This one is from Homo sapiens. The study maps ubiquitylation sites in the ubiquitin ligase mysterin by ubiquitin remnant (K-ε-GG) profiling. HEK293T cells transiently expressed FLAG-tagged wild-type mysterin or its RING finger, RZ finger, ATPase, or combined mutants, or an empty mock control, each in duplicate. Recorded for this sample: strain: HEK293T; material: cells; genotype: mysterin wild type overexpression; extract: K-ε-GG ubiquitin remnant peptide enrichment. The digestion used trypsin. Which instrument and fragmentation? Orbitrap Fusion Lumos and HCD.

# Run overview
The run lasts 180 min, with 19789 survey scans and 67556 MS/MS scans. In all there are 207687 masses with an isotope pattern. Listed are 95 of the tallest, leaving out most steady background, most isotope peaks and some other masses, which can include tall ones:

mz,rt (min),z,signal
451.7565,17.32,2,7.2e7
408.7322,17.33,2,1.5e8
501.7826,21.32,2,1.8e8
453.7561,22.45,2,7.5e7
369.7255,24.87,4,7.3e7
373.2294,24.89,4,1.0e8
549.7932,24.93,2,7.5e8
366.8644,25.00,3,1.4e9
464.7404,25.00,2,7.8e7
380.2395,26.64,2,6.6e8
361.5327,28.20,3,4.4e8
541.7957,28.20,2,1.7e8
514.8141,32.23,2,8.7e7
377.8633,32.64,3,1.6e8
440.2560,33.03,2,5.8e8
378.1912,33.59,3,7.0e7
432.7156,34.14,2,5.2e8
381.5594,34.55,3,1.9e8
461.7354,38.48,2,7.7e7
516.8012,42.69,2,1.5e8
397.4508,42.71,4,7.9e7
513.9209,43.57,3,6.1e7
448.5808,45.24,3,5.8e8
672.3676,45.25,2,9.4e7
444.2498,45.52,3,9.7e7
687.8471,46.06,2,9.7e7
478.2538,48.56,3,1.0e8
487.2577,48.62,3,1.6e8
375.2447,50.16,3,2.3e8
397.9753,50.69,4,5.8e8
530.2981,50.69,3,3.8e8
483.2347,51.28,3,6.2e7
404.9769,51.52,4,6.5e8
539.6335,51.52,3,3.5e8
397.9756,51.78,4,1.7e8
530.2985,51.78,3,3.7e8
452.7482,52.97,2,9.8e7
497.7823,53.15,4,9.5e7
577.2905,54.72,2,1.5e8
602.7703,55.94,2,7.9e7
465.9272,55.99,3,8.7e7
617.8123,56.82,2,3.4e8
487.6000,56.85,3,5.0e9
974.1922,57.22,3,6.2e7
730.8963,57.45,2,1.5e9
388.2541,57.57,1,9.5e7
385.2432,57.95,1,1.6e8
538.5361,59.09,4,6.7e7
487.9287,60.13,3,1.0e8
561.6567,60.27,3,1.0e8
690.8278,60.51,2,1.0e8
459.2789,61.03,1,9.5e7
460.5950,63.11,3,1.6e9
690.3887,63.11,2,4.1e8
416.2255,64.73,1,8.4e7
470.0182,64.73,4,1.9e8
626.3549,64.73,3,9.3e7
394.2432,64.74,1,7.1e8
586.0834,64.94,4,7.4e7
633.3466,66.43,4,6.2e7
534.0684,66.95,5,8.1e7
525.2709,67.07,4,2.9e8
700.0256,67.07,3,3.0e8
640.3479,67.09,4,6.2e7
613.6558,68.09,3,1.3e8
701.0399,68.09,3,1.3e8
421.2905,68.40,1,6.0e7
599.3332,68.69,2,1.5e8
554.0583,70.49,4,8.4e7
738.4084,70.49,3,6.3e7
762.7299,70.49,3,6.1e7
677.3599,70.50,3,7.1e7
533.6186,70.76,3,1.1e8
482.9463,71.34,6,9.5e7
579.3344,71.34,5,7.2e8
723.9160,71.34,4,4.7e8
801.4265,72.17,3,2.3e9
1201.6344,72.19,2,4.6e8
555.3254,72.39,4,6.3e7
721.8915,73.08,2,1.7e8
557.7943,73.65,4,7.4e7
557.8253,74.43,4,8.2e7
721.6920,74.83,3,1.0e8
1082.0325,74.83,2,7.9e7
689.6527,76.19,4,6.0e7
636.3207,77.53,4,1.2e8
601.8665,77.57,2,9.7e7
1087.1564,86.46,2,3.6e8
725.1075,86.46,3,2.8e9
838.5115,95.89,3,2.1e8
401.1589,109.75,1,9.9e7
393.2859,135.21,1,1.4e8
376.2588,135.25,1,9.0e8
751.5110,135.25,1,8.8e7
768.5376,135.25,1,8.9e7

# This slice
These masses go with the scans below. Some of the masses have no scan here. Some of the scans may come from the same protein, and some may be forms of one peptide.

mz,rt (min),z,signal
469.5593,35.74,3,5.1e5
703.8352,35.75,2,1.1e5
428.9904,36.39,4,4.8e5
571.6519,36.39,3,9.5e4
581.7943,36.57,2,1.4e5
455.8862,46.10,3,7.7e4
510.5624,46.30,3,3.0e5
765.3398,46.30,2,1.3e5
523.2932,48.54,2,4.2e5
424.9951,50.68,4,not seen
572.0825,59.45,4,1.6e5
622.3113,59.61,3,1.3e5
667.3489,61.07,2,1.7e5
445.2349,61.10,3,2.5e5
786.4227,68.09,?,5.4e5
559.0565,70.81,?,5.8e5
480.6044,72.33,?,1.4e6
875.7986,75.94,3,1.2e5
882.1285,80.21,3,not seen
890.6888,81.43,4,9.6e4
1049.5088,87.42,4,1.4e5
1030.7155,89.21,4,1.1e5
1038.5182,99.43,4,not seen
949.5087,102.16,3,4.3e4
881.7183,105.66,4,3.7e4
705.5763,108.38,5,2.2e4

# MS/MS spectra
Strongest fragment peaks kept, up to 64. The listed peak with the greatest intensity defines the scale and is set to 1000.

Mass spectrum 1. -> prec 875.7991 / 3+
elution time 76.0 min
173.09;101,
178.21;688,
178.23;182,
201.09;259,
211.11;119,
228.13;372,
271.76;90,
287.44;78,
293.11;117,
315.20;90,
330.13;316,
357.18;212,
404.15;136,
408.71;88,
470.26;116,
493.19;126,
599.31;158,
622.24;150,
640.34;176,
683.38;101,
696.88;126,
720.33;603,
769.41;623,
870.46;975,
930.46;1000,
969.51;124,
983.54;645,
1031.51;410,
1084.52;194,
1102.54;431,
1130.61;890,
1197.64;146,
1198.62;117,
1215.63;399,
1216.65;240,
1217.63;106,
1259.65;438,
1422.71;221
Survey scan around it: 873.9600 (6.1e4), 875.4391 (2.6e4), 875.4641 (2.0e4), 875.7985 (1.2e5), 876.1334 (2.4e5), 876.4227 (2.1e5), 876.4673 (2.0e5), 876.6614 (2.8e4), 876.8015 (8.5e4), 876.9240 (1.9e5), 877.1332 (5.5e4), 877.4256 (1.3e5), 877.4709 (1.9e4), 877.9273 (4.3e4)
Fragment assignments:
720.33,y6
930.46,y8
1031.51,y9
1102.54,y10
1215.63,y11
228.13,b2
357.18,b3
470.26,b4
599.31,b5
969.51,b7
1197.64,y11-H2O
1198.62,y11-NH3
211.11,b2-NH3
640.34,b10-H2O++
696.88,b11-H2O++
173.09,internal-AT
Proposed peptide: VQELEK(gg)QQVTILATPLPEESMK (probable, 90%)
Source protein: Syntaxin-4 (STX4, Q12846)
Looks chimeric with: AEEYEFLTPVEEAPK, charge 2, m/z 876.42; its peaks: b2 201.09, y3 315.20, b3 330.13, b4 493.19, y7 769.41, y8 870.46, y9 983.54, y10 1130.61, y11 1259.65, y12 1422.71

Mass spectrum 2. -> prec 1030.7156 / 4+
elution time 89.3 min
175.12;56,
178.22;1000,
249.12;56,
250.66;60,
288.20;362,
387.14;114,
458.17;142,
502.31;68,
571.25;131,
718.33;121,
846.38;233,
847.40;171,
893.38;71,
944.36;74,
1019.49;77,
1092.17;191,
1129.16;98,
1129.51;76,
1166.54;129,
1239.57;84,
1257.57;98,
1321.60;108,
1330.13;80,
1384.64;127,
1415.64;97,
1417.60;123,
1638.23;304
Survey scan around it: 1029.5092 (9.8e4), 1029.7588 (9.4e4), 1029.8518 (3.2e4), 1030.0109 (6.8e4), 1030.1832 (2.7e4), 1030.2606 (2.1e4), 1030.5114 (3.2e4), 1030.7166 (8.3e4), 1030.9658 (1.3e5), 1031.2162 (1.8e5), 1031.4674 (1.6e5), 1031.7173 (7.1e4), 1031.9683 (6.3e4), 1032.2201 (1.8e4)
Fragment assignments:
175.12,y1
288.20,y2
502.31,y4
1019.49,y7
1166.54,y8
1321.60,y21++
1415.64,y23++
1092.17,y27+++
387.14,b3
458.17,b4
571.25,b5
718.33,b6
846.38,b7
Proposed peptide: C(cam)PEALFQPSFLGMESC(cam)GIHETTFNSIM(ox)K(gg)C(cam)DVDIR (probable, 90%)
Source protein: Actin, cytoplasmic 2 (ACTG1, P63261) (or a close relative)

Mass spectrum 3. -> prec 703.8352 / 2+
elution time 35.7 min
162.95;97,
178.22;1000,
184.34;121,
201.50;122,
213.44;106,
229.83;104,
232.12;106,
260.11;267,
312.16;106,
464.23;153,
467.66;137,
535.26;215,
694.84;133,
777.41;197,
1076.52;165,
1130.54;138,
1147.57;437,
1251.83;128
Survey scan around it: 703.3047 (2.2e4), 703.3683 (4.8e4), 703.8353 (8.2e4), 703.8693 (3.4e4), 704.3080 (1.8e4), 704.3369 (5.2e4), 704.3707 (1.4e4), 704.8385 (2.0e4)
Fragment assignments:
464.23,y4
535.26,y5
777.41,y6
1076.52,y9
1147.57,y10
260.11,b2
1130.54,y10-NH3
694.84,parent-H2O++
Proposed peptide: MQANNAK(gg)AMSAR (probable, 90%)
Source protein: Large ribosomal subunit protein eL29 (RPL29, P47914)

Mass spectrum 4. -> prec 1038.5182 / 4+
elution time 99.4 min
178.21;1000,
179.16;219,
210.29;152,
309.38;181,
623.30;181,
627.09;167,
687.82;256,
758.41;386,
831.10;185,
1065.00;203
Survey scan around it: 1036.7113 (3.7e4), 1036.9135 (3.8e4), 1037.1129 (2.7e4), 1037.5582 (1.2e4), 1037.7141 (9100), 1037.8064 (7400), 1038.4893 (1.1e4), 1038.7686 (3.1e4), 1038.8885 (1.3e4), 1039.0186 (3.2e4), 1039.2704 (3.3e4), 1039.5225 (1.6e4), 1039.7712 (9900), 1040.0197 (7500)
Fragment assignments:
758.41,y7
623.30,b13++
687.82,b14++
Proposed peptide: ALEAAHGPGQANQEIAAMIDTEFAK(gg)QTSLDAVAQAVVDR (possible, 60%)
Source protein: TGF-beta-activated kinase 1 and MAP3K7-binding protein 1 (TAB1, Q15750), if the peptide is right

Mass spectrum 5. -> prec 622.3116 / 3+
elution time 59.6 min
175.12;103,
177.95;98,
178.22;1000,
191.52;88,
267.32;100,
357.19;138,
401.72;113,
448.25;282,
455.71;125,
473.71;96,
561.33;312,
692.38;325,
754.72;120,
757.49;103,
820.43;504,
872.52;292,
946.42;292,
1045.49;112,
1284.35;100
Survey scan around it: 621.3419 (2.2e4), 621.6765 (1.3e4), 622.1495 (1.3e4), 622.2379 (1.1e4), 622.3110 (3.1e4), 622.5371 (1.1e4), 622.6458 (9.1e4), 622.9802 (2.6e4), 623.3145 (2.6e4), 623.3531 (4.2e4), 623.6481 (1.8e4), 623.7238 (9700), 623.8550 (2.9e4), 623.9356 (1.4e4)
Fragment assignments:
175.12,y1
448.25,y4
561.33,y5
692.38,y6
820.43,y7
357.19,b2
946.42,b8
473.71,b8++
1045.49,b9
401.72,y7-H2O++
Proposed peptide: NK(gg)SSSQEAVQMLSSVR (probable, 90%)
Source protein: Tetratricopeptide repeat protein 27 (TTC27, Q6P3X3)

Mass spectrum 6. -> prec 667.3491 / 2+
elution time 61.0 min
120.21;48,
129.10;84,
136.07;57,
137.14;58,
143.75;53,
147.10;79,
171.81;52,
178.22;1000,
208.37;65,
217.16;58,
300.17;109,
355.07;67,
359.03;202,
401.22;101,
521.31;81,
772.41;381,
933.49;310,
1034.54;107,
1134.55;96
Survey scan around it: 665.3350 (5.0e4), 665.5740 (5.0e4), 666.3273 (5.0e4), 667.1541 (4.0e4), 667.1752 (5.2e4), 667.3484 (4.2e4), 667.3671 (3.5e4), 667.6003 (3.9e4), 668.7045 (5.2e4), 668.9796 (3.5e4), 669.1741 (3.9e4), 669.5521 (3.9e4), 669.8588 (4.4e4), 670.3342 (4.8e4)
Fragment assignments:
521.31,y5
933.49,y8
1034.54,y9
300.17,b2
401.22,b3
129.10,y1-H2O
Proposed peptide: K(gg)GTPWEGGLFK (probable, 90%)
Source protein: SUMO-conjugating enzyme UBC9 (UBE2I, P63279)

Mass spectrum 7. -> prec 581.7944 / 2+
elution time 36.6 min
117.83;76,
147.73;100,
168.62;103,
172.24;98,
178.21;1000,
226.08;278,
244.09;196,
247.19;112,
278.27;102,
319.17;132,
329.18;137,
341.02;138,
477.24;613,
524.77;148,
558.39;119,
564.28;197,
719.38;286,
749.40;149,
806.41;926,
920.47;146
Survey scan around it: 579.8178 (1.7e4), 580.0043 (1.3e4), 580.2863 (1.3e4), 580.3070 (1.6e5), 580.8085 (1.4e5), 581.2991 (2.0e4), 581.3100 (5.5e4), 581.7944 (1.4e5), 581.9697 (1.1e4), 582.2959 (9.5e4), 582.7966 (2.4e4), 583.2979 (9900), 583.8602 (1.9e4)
Fragment assignments:
319.17,y3
477.24,y5
719.38,y6
806.41,y7
244.09,b2
226.08,b2-H2O
329.18,a3
Proposed peptide: (ac)-SNLSK(gg)GTGSR (confident, 99%)
Source protein: Cullin-3 (CUL3, Q13618)

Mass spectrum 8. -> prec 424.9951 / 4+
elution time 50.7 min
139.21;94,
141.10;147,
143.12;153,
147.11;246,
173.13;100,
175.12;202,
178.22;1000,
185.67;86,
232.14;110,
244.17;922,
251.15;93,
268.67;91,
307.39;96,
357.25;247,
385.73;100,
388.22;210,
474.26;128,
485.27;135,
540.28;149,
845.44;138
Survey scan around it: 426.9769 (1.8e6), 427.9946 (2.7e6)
Fragment assignments:
147.11,y1
244.17,y2
357.25,y3
485.27,b4
Proposed peptide: KIDQK(gg)AVDSQILPK (likely, 75%); alternatively K(gg)IDQKAVDSQILPK (unlikely, 15%)
Source protein: Large ribosomal subunit protein eL6 (RPL6, Q02878)

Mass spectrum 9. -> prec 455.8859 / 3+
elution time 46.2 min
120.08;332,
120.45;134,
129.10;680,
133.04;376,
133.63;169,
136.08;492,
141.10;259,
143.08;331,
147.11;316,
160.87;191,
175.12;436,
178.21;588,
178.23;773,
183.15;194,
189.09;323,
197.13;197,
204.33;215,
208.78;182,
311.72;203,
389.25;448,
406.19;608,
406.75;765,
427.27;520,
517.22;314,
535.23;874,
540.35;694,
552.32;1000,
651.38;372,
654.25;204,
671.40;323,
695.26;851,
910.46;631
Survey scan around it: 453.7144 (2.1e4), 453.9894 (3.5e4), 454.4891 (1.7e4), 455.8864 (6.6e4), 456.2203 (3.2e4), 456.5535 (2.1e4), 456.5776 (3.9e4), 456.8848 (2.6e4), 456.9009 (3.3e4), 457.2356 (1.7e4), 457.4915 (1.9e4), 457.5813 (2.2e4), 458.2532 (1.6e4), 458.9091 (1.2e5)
Fragment assignments:
175.12,y1
406.19,y3
535.23,y4
695.26,y5
427.27,b3
540.35,b4
671.40,b5
517.22,y4-H2O
133.04,imm C(cam)
Proposed peptide: K(gg)ALLMC(cam)EAC(cam)R (confident, 99%)
Source protein: Replication factor C subunit 3 (RFC3, P40938)

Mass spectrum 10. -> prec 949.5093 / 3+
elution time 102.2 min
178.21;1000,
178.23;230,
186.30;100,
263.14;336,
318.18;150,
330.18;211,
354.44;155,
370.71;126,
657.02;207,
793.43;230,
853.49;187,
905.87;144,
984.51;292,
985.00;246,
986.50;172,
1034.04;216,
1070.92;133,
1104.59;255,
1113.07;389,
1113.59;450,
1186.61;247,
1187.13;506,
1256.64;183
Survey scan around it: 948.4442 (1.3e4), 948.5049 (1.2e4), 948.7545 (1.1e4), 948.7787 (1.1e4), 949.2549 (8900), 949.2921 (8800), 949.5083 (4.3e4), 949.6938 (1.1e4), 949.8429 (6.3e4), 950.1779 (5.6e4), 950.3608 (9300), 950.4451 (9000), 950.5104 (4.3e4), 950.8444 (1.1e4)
Fragment assignments:
263.14,y2
330.18,b2
853.49,b7
793.43,b14++
984.51,b18++
1034.04,b19++
1113.07,b21++
1186.61,b22++
1104.59,b21-NH3++
318.18,internal-GFL
Proposed peptide: SK(gg)PIIAEPEIHGAQPLDGVTGFLVLM (probable, 90%)
Source protein: TGF-beta-activated kinase 1 and MAP3K7-binding protein 1 (TAB1, Q15750)

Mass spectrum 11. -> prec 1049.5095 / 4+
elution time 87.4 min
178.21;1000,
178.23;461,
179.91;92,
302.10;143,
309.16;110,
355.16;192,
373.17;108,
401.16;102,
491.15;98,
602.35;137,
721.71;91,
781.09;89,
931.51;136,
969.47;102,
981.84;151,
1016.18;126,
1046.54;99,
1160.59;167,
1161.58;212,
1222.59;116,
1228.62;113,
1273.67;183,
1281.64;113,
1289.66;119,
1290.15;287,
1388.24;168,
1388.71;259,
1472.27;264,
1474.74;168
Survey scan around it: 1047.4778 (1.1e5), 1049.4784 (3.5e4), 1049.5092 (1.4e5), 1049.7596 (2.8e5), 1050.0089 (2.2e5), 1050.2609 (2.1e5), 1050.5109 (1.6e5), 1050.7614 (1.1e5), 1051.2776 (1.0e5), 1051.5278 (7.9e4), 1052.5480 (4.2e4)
Fragment assignments:
602.35,y5
931.51,y8
1046.54,y9
1160.59,y10
1273.67,y11
1388.24,y23++
1472.27,y25++
981.84,y25+++
302.10,b3
401.16,b4
373.17,a4
355.16,internal-PQE
491.15,internal-SNC(cam)E
1161.58,y10 M+1
Proposed peptide: EGDVLSNC(cam)EFTPAPTPQEHLTK(gg)NLELNDDTILNDIK (probable, 90%)
Source protein: Tetratricopeptide repeat protein 27 (TTC27, Q6P3X3)

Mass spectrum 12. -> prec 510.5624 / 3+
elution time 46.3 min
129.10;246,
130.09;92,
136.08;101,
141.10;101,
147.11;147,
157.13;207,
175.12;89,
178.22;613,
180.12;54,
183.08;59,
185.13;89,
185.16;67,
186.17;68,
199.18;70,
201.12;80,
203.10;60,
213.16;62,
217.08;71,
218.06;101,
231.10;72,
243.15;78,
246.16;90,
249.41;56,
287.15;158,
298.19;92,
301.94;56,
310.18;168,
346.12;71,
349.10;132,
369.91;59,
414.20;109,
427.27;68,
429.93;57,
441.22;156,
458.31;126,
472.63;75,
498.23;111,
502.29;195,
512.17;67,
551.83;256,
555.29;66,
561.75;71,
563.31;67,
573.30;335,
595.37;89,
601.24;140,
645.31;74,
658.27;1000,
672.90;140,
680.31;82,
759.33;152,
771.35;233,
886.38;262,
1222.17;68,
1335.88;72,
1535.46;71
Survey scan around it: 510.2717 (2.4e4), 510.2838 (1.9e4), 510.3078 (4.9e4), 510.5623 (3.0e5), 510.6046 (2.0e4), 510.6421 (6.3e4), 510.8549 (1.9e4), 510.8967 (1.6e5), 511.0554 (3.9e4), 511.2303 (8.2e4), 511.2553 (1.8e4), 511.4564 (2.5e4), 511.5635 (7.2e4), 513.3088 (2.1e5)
Fragment assignments:
147.11,y1
310.18,y2
441.22,y3
601.24,y4
658.27,y5
771.35,y6
886.38,y7
414.20,b3
759.33,b6
129.10,y1-H2O
130.09,y1-NH3
498.23,b4-NH3
346.12,internal-TED
349.10,internal-GC(cam)M
136.08,imm Y
Proposed peptide: NGK(gg)TEDLGC(cam)MYK (confident, 99%)
Source protein: Cullin-3 (CUL3, Q13618)

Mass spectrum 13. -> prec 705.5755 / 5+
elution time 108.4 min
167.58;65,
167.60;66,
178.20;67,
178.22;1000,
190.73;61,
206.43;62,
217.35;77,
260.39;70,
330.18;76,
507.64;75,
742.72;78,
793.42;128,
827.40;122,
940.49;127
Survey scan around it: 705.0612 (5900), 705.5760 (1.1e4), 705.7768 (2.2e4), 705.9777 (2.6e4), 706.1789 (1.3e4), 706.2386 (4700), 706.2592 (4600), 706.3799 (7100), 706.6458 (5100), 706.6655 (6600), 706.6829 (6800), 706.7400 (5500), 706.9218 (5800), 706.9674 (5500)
Compared with scan 10, the neutral mass is about 677.34 Da heavier. Shared peaks include that scan's b2 and b14++. Shifted by that mass: scan 10's y2 to 940.49 (y8 here).
Fragment assignments:
827.40,y7
940.49,y8
330.18,b2
793.42,b14++
Proposed peptide: SK(gg)PIIAEPEIHGAQPLDGVTGFLVLMSEGLYK (possible, 60%)
Source protein: TGF-beta-activated kinase 1 and MAP3K7-binding protein 1 (TAB1, Q15750), if the peptide is right

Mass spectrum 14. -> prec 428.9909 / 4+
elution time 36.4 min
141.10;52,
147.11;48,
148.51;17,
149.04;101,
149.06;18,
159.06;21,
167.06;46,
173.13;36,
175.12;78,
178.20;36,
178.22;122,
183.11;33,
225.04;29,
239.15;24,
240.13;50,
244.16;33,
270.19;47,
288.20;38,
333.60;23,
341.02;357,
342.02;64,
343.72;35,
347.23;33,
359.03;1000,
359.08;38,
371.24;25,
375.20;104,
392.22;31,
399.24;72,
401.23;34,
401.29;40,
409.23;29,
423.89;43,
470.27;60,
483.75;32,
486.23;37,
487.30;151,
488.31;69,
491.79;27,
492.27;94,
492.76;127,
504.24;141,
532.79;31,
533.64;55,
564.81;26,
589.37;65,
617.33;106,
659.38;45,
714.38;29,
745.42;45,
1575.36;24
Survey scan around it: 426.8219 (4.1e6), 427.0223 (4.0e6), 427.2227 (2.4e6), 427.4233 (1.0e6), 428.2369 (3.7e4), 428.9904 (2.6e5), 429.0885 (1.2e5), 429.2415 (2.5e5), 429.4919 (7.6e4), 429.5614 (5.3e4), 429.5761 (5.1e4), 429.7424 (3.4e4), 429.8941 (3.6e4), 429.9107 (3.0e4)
Fragment assignments:
175.12,y1
375.20,y3
504.24,y4
617.33,y5
745.42,y6
270.19,b2
399.24,b3
470.27,b4
486.23,y4-H2O
492.27,y8-H2O++
492.76,y8-NH3++
Proposed peptide: RLEAK(gg)QQKLEAER (probable, 90%); alternatively RLEAKQQK(gg)LEAER (unlikely, 10%)
Source protein: Small integral membrane protein 11 (SMIM11, P58511)

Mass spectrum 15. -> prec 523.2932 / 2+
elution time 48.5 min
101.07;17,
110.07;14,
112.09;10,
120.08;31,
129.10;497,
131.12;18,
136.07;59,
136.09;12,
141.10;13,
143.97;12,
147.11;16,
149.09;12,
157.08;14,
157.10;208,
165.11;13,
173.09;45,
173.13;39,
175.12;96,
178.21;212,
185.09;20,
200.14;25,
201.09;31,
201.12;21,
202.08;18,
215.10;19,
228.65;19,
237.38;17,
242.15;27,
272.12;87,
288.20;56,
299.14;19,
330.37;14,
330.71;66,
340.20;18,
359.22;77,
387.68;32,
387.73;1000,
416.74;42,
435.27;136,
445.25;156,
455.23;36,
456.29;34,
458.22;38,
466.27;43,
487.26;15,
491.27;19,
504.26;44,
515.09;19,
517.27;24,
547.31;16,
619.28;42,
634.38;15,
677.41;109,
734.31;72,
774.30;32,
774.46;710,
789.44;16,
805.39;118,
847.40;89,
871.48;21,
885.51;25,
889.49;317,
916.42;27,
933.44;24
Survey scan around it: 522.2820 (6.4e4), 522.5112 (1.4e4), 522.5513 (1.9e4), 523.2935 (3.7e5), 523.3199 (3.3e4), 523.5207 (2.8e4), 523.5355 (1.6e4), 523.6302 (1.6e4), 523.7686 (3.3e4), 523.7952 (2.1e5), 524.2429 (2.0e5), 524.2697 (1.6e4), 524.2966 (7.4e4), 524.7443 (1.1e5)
Fragment assignments:
175.12,y1
288.20,y2
435.27,y3
677.41,y4
774.46,y5
387.73,y5++
889.49,y6
445.25,y6++
157.10,b2
272.12,b3
129.10,a2
215.10,internal-VD
340.20,internal-PK(gg)
455.23,internal-DPK(gg)
487.26,internal-PK(gg)F
112.09,imm R-NH3
120.08,imm F
Proposed peptide: GVDPK(gg)FLR (confident, 99%)
Source protein: Large ribosomal subunit protein eL29 (RPL29, P47914)

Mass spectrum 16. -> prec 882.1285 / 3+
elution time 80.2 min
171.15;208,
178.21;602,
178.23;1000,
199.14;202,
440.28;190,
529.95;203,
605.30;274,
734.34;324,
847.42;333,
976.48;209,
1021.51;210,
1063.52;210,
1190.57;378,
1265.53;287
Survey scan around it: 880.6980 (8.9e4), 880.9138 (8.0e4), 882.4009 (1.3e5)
Fragment assignments:
605.30,y5
734.34,y6
847.42,y7
1190.57,y10
199.14,b2
440.28,b4
171.15,a2
Proposed peptide: VVIQEMLK(gg)TVAQSQQLETNSQR (probable, 90%)
Source protein: Replication factor C subunit 3 (RFC3, P40938)

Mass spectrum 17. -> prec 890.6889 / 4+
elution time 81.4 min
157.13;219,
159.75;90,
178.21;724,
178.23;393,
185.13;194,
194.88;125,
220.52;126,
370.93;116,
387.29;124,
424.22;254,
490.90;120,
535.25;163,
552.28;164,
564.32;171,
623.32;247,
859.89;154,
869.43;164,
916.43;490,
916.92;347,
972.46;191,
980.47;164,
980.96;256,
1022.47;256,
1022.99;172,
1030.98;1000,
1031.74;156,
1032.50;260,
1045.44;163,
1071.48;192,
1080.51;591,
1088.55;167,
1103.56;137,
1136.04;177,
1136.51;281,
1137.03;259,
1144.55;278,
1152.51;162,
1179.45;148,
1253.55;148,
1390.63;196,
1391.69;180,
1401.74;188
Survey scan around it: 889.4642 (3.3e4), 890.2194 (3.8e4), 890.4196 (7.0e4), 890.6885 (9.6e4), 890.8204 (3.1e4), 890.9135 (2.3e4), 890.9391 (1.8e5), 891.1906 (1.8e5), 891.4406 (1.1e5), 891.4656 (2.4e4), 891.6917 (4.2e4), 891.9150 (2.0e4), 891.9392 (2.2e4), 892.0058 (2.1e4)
Fragment assignments:
564.32,y4
1152.51,y9
1253.55,y10
1390.63,y11
859.89,y14++
916.43,y15++
980.47,y16++
1030.98,y17++
1080.51,y18++
1144.55,y19++
185.13,b2
1022.47,y17-NH3++
1136.04,y19-NH3++
157.13,a2
Proposed peptide: ALLC(cam)K(gg)STVDGLQVTQLNVDHTTENEDELFR (probable, 90%)
Source protein: TGF-beta-activated kinase 1 and MAP3K7-binding protein 1 (TAB1, Q15750)

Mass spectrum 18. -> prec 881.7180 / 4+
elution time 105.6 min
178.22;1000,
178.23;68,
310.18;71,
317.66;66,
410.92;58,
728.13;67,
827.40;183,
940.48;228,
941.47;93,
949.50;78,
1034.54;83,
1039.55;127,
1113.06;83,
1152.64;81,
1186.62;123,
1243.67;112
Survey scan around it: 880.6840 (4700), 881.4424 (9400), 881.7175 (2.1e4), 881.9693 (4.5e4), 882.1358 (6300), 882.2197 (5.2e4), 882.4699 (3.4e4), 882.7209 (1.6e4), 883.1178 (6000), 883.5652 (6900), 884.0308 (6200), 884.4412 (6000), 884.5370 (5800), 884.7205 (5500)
Fragment assignments:
310.18,y2
827.40,y7
940.48,y8
1039.55,y9
1152.64,y10
1186.62,b22++
1034.54,b29+++
Proposed peptide: SK(gg)PIIAEPEIHGAQPLDGVTGFLVLMSEGLYK (possible, 60%)
Source protein: TGF-beta-activated kinase 1 and MAP3K7-binding protein 1 (TAB1, Q15750), if the peptide is right

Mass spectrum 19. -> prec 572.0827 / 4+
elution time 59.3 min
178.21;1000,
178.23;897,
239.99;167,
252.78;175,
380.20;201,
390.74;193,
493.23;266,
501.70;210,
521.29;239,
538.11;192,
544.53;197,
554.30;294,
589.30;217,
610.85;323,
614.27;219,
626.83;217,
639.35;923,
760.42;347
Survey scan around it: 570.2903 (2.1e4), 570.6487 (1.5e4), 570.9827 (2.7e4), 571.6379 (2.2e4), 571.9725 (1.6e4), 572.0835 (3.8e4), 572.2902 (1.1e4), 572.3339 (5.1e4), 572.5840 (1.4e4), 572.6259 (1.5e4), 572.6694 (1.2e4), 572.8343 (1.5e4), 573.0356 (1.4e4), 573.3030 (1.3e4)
Fragment assignments:
554.30,y9++
610.85,y10++
639.35,y11++
760.42,y13++
Proposed peptide: K(gg)PLTVLNKGLENPLPERPR (unlikely, 30%); alternatively KPLTVLNK(gg)GLENPLPERPR (unlikely, 25%)
Source protein: Serine/threonine-protein kinase PLK1 (PLK1, P53350), if the peptide is right

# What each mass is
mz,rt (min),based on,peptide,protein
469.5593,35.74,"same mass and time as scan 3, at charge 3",MQANNAK(gg)AMSAR,RPL29
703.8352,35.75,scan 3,MQANNAK(gg)AMSAR,RPL29
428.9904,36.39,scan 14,RLEAK(gg)QQKLEAER (site uncertain),SMIM11
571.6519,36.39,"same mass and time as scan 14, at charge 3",RLEAK(gg)QQKLEAER (site uncertain),SMIM11
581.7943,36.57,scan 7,(ac)-SNLSK(gg)GTGSR,CUL3
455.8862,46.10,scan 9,K(gg)ALLMC(cam)EAC(cam)R,RFC3
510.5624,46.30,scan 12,NGK(gg)TEDLGC(cam)MYK,CUL3
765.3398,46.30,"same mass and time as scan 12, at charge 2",NGK(gg)TEDLGC(cam)MYK,CUL3
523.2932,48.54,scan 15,GVDPK(gg)FLR,RPL29
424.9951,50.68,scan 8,KIDQK(gg)AVDSQILPK (site uncertain),RPL6
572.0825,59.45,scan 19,K(gg)PLTVLNKGLENPLPERPR (only a guess),"PLK1, if the peptide is right"
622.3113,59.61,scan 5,NK(gg)SSSQEAVQMLSSVR,TTC27
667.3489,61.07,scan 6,K(gg)GTPWEGGLFK,UBE2I
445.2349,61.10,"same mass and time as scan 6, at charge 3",K(gg)GTPWEGGLFK,UBE2I
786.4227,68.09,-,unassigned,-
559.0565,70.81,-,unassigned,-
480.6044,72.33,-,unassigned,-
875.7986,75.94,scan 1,VQELEK(gg)QQVTILATPLPEESMK,STX4
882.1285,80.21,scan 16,VVIQEMLK(gg)TVAQSQQLETNSQR,RFC3
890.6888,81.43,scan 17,ALLC(cam)K(gg)STVDGLQVTQLNVDHTTENEDELFR,TAB1
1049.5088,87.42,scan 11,EGDVLSNC(cam)EFTPAPTPQEHLTK(gg)NLELNDDTILNDIK,TTC27
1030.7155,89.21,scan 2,C(cam)PEALFQPSFLGMESC(cam)GIHETTFNSIM(ox)K(gg)C(cam)DVDIR,ACTG1 (or a close relative)
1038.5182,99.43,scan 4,ALEAAHGPGQANQEIAAMIDTEFAK(gg)QTSLDAVAQAVVDR (uncertain),"TAB1, if the peptide is right"
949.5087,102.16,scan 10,SK(gg)PIIAEPEIHGAQPLDGVTGFLVLM,TAB1
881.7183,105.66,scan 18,SK(gg)PIIAEPEIHGAQPLDGVTGFLVLMSEGLYK (uncertain),"TAB1, if the peptide is right"
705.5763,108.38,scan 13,SK(gg)PIIAEPEIHGAQPLDGVTGFLVLMSEGLYK (uncertain),"TAB1, if the peptide is right"

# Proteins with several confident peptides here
- Scans 3 and 15: 2 peptides of Large ribosomal subunit protein eL29 (RPL29, P47914). These scans cover residues 34-41 and 57-68 of its 159 residues.
- Scans 5 and 11: 2 peptides of Tetratricopeptide repeat protein 27 (TTC27, Q6P3X3). These scans cover residues 292-327 and 777-792 of its 843 residues.
- Scans 7 and 12: 2 peptides of Cullin-3 (CUL3, Q13618). These scans cover residues 2-11 and 290-301 of its 768 residues.
- Scans 9 and 16: 2 peptides of Replication factor C subunit 3 (RFC3, P40938). These scans cover residues 106-127 and 225-234 of its 356 residues.
- Scans 10 and 17: 2 peptides of TGF-beta-activated kinase 1 and MAP3K7-binding protein 1 (TAB1, Q15750). These scans cover residues 188-217 and 263-288 of its 504 residues. Scans 4, 13 and 18 may belong here too.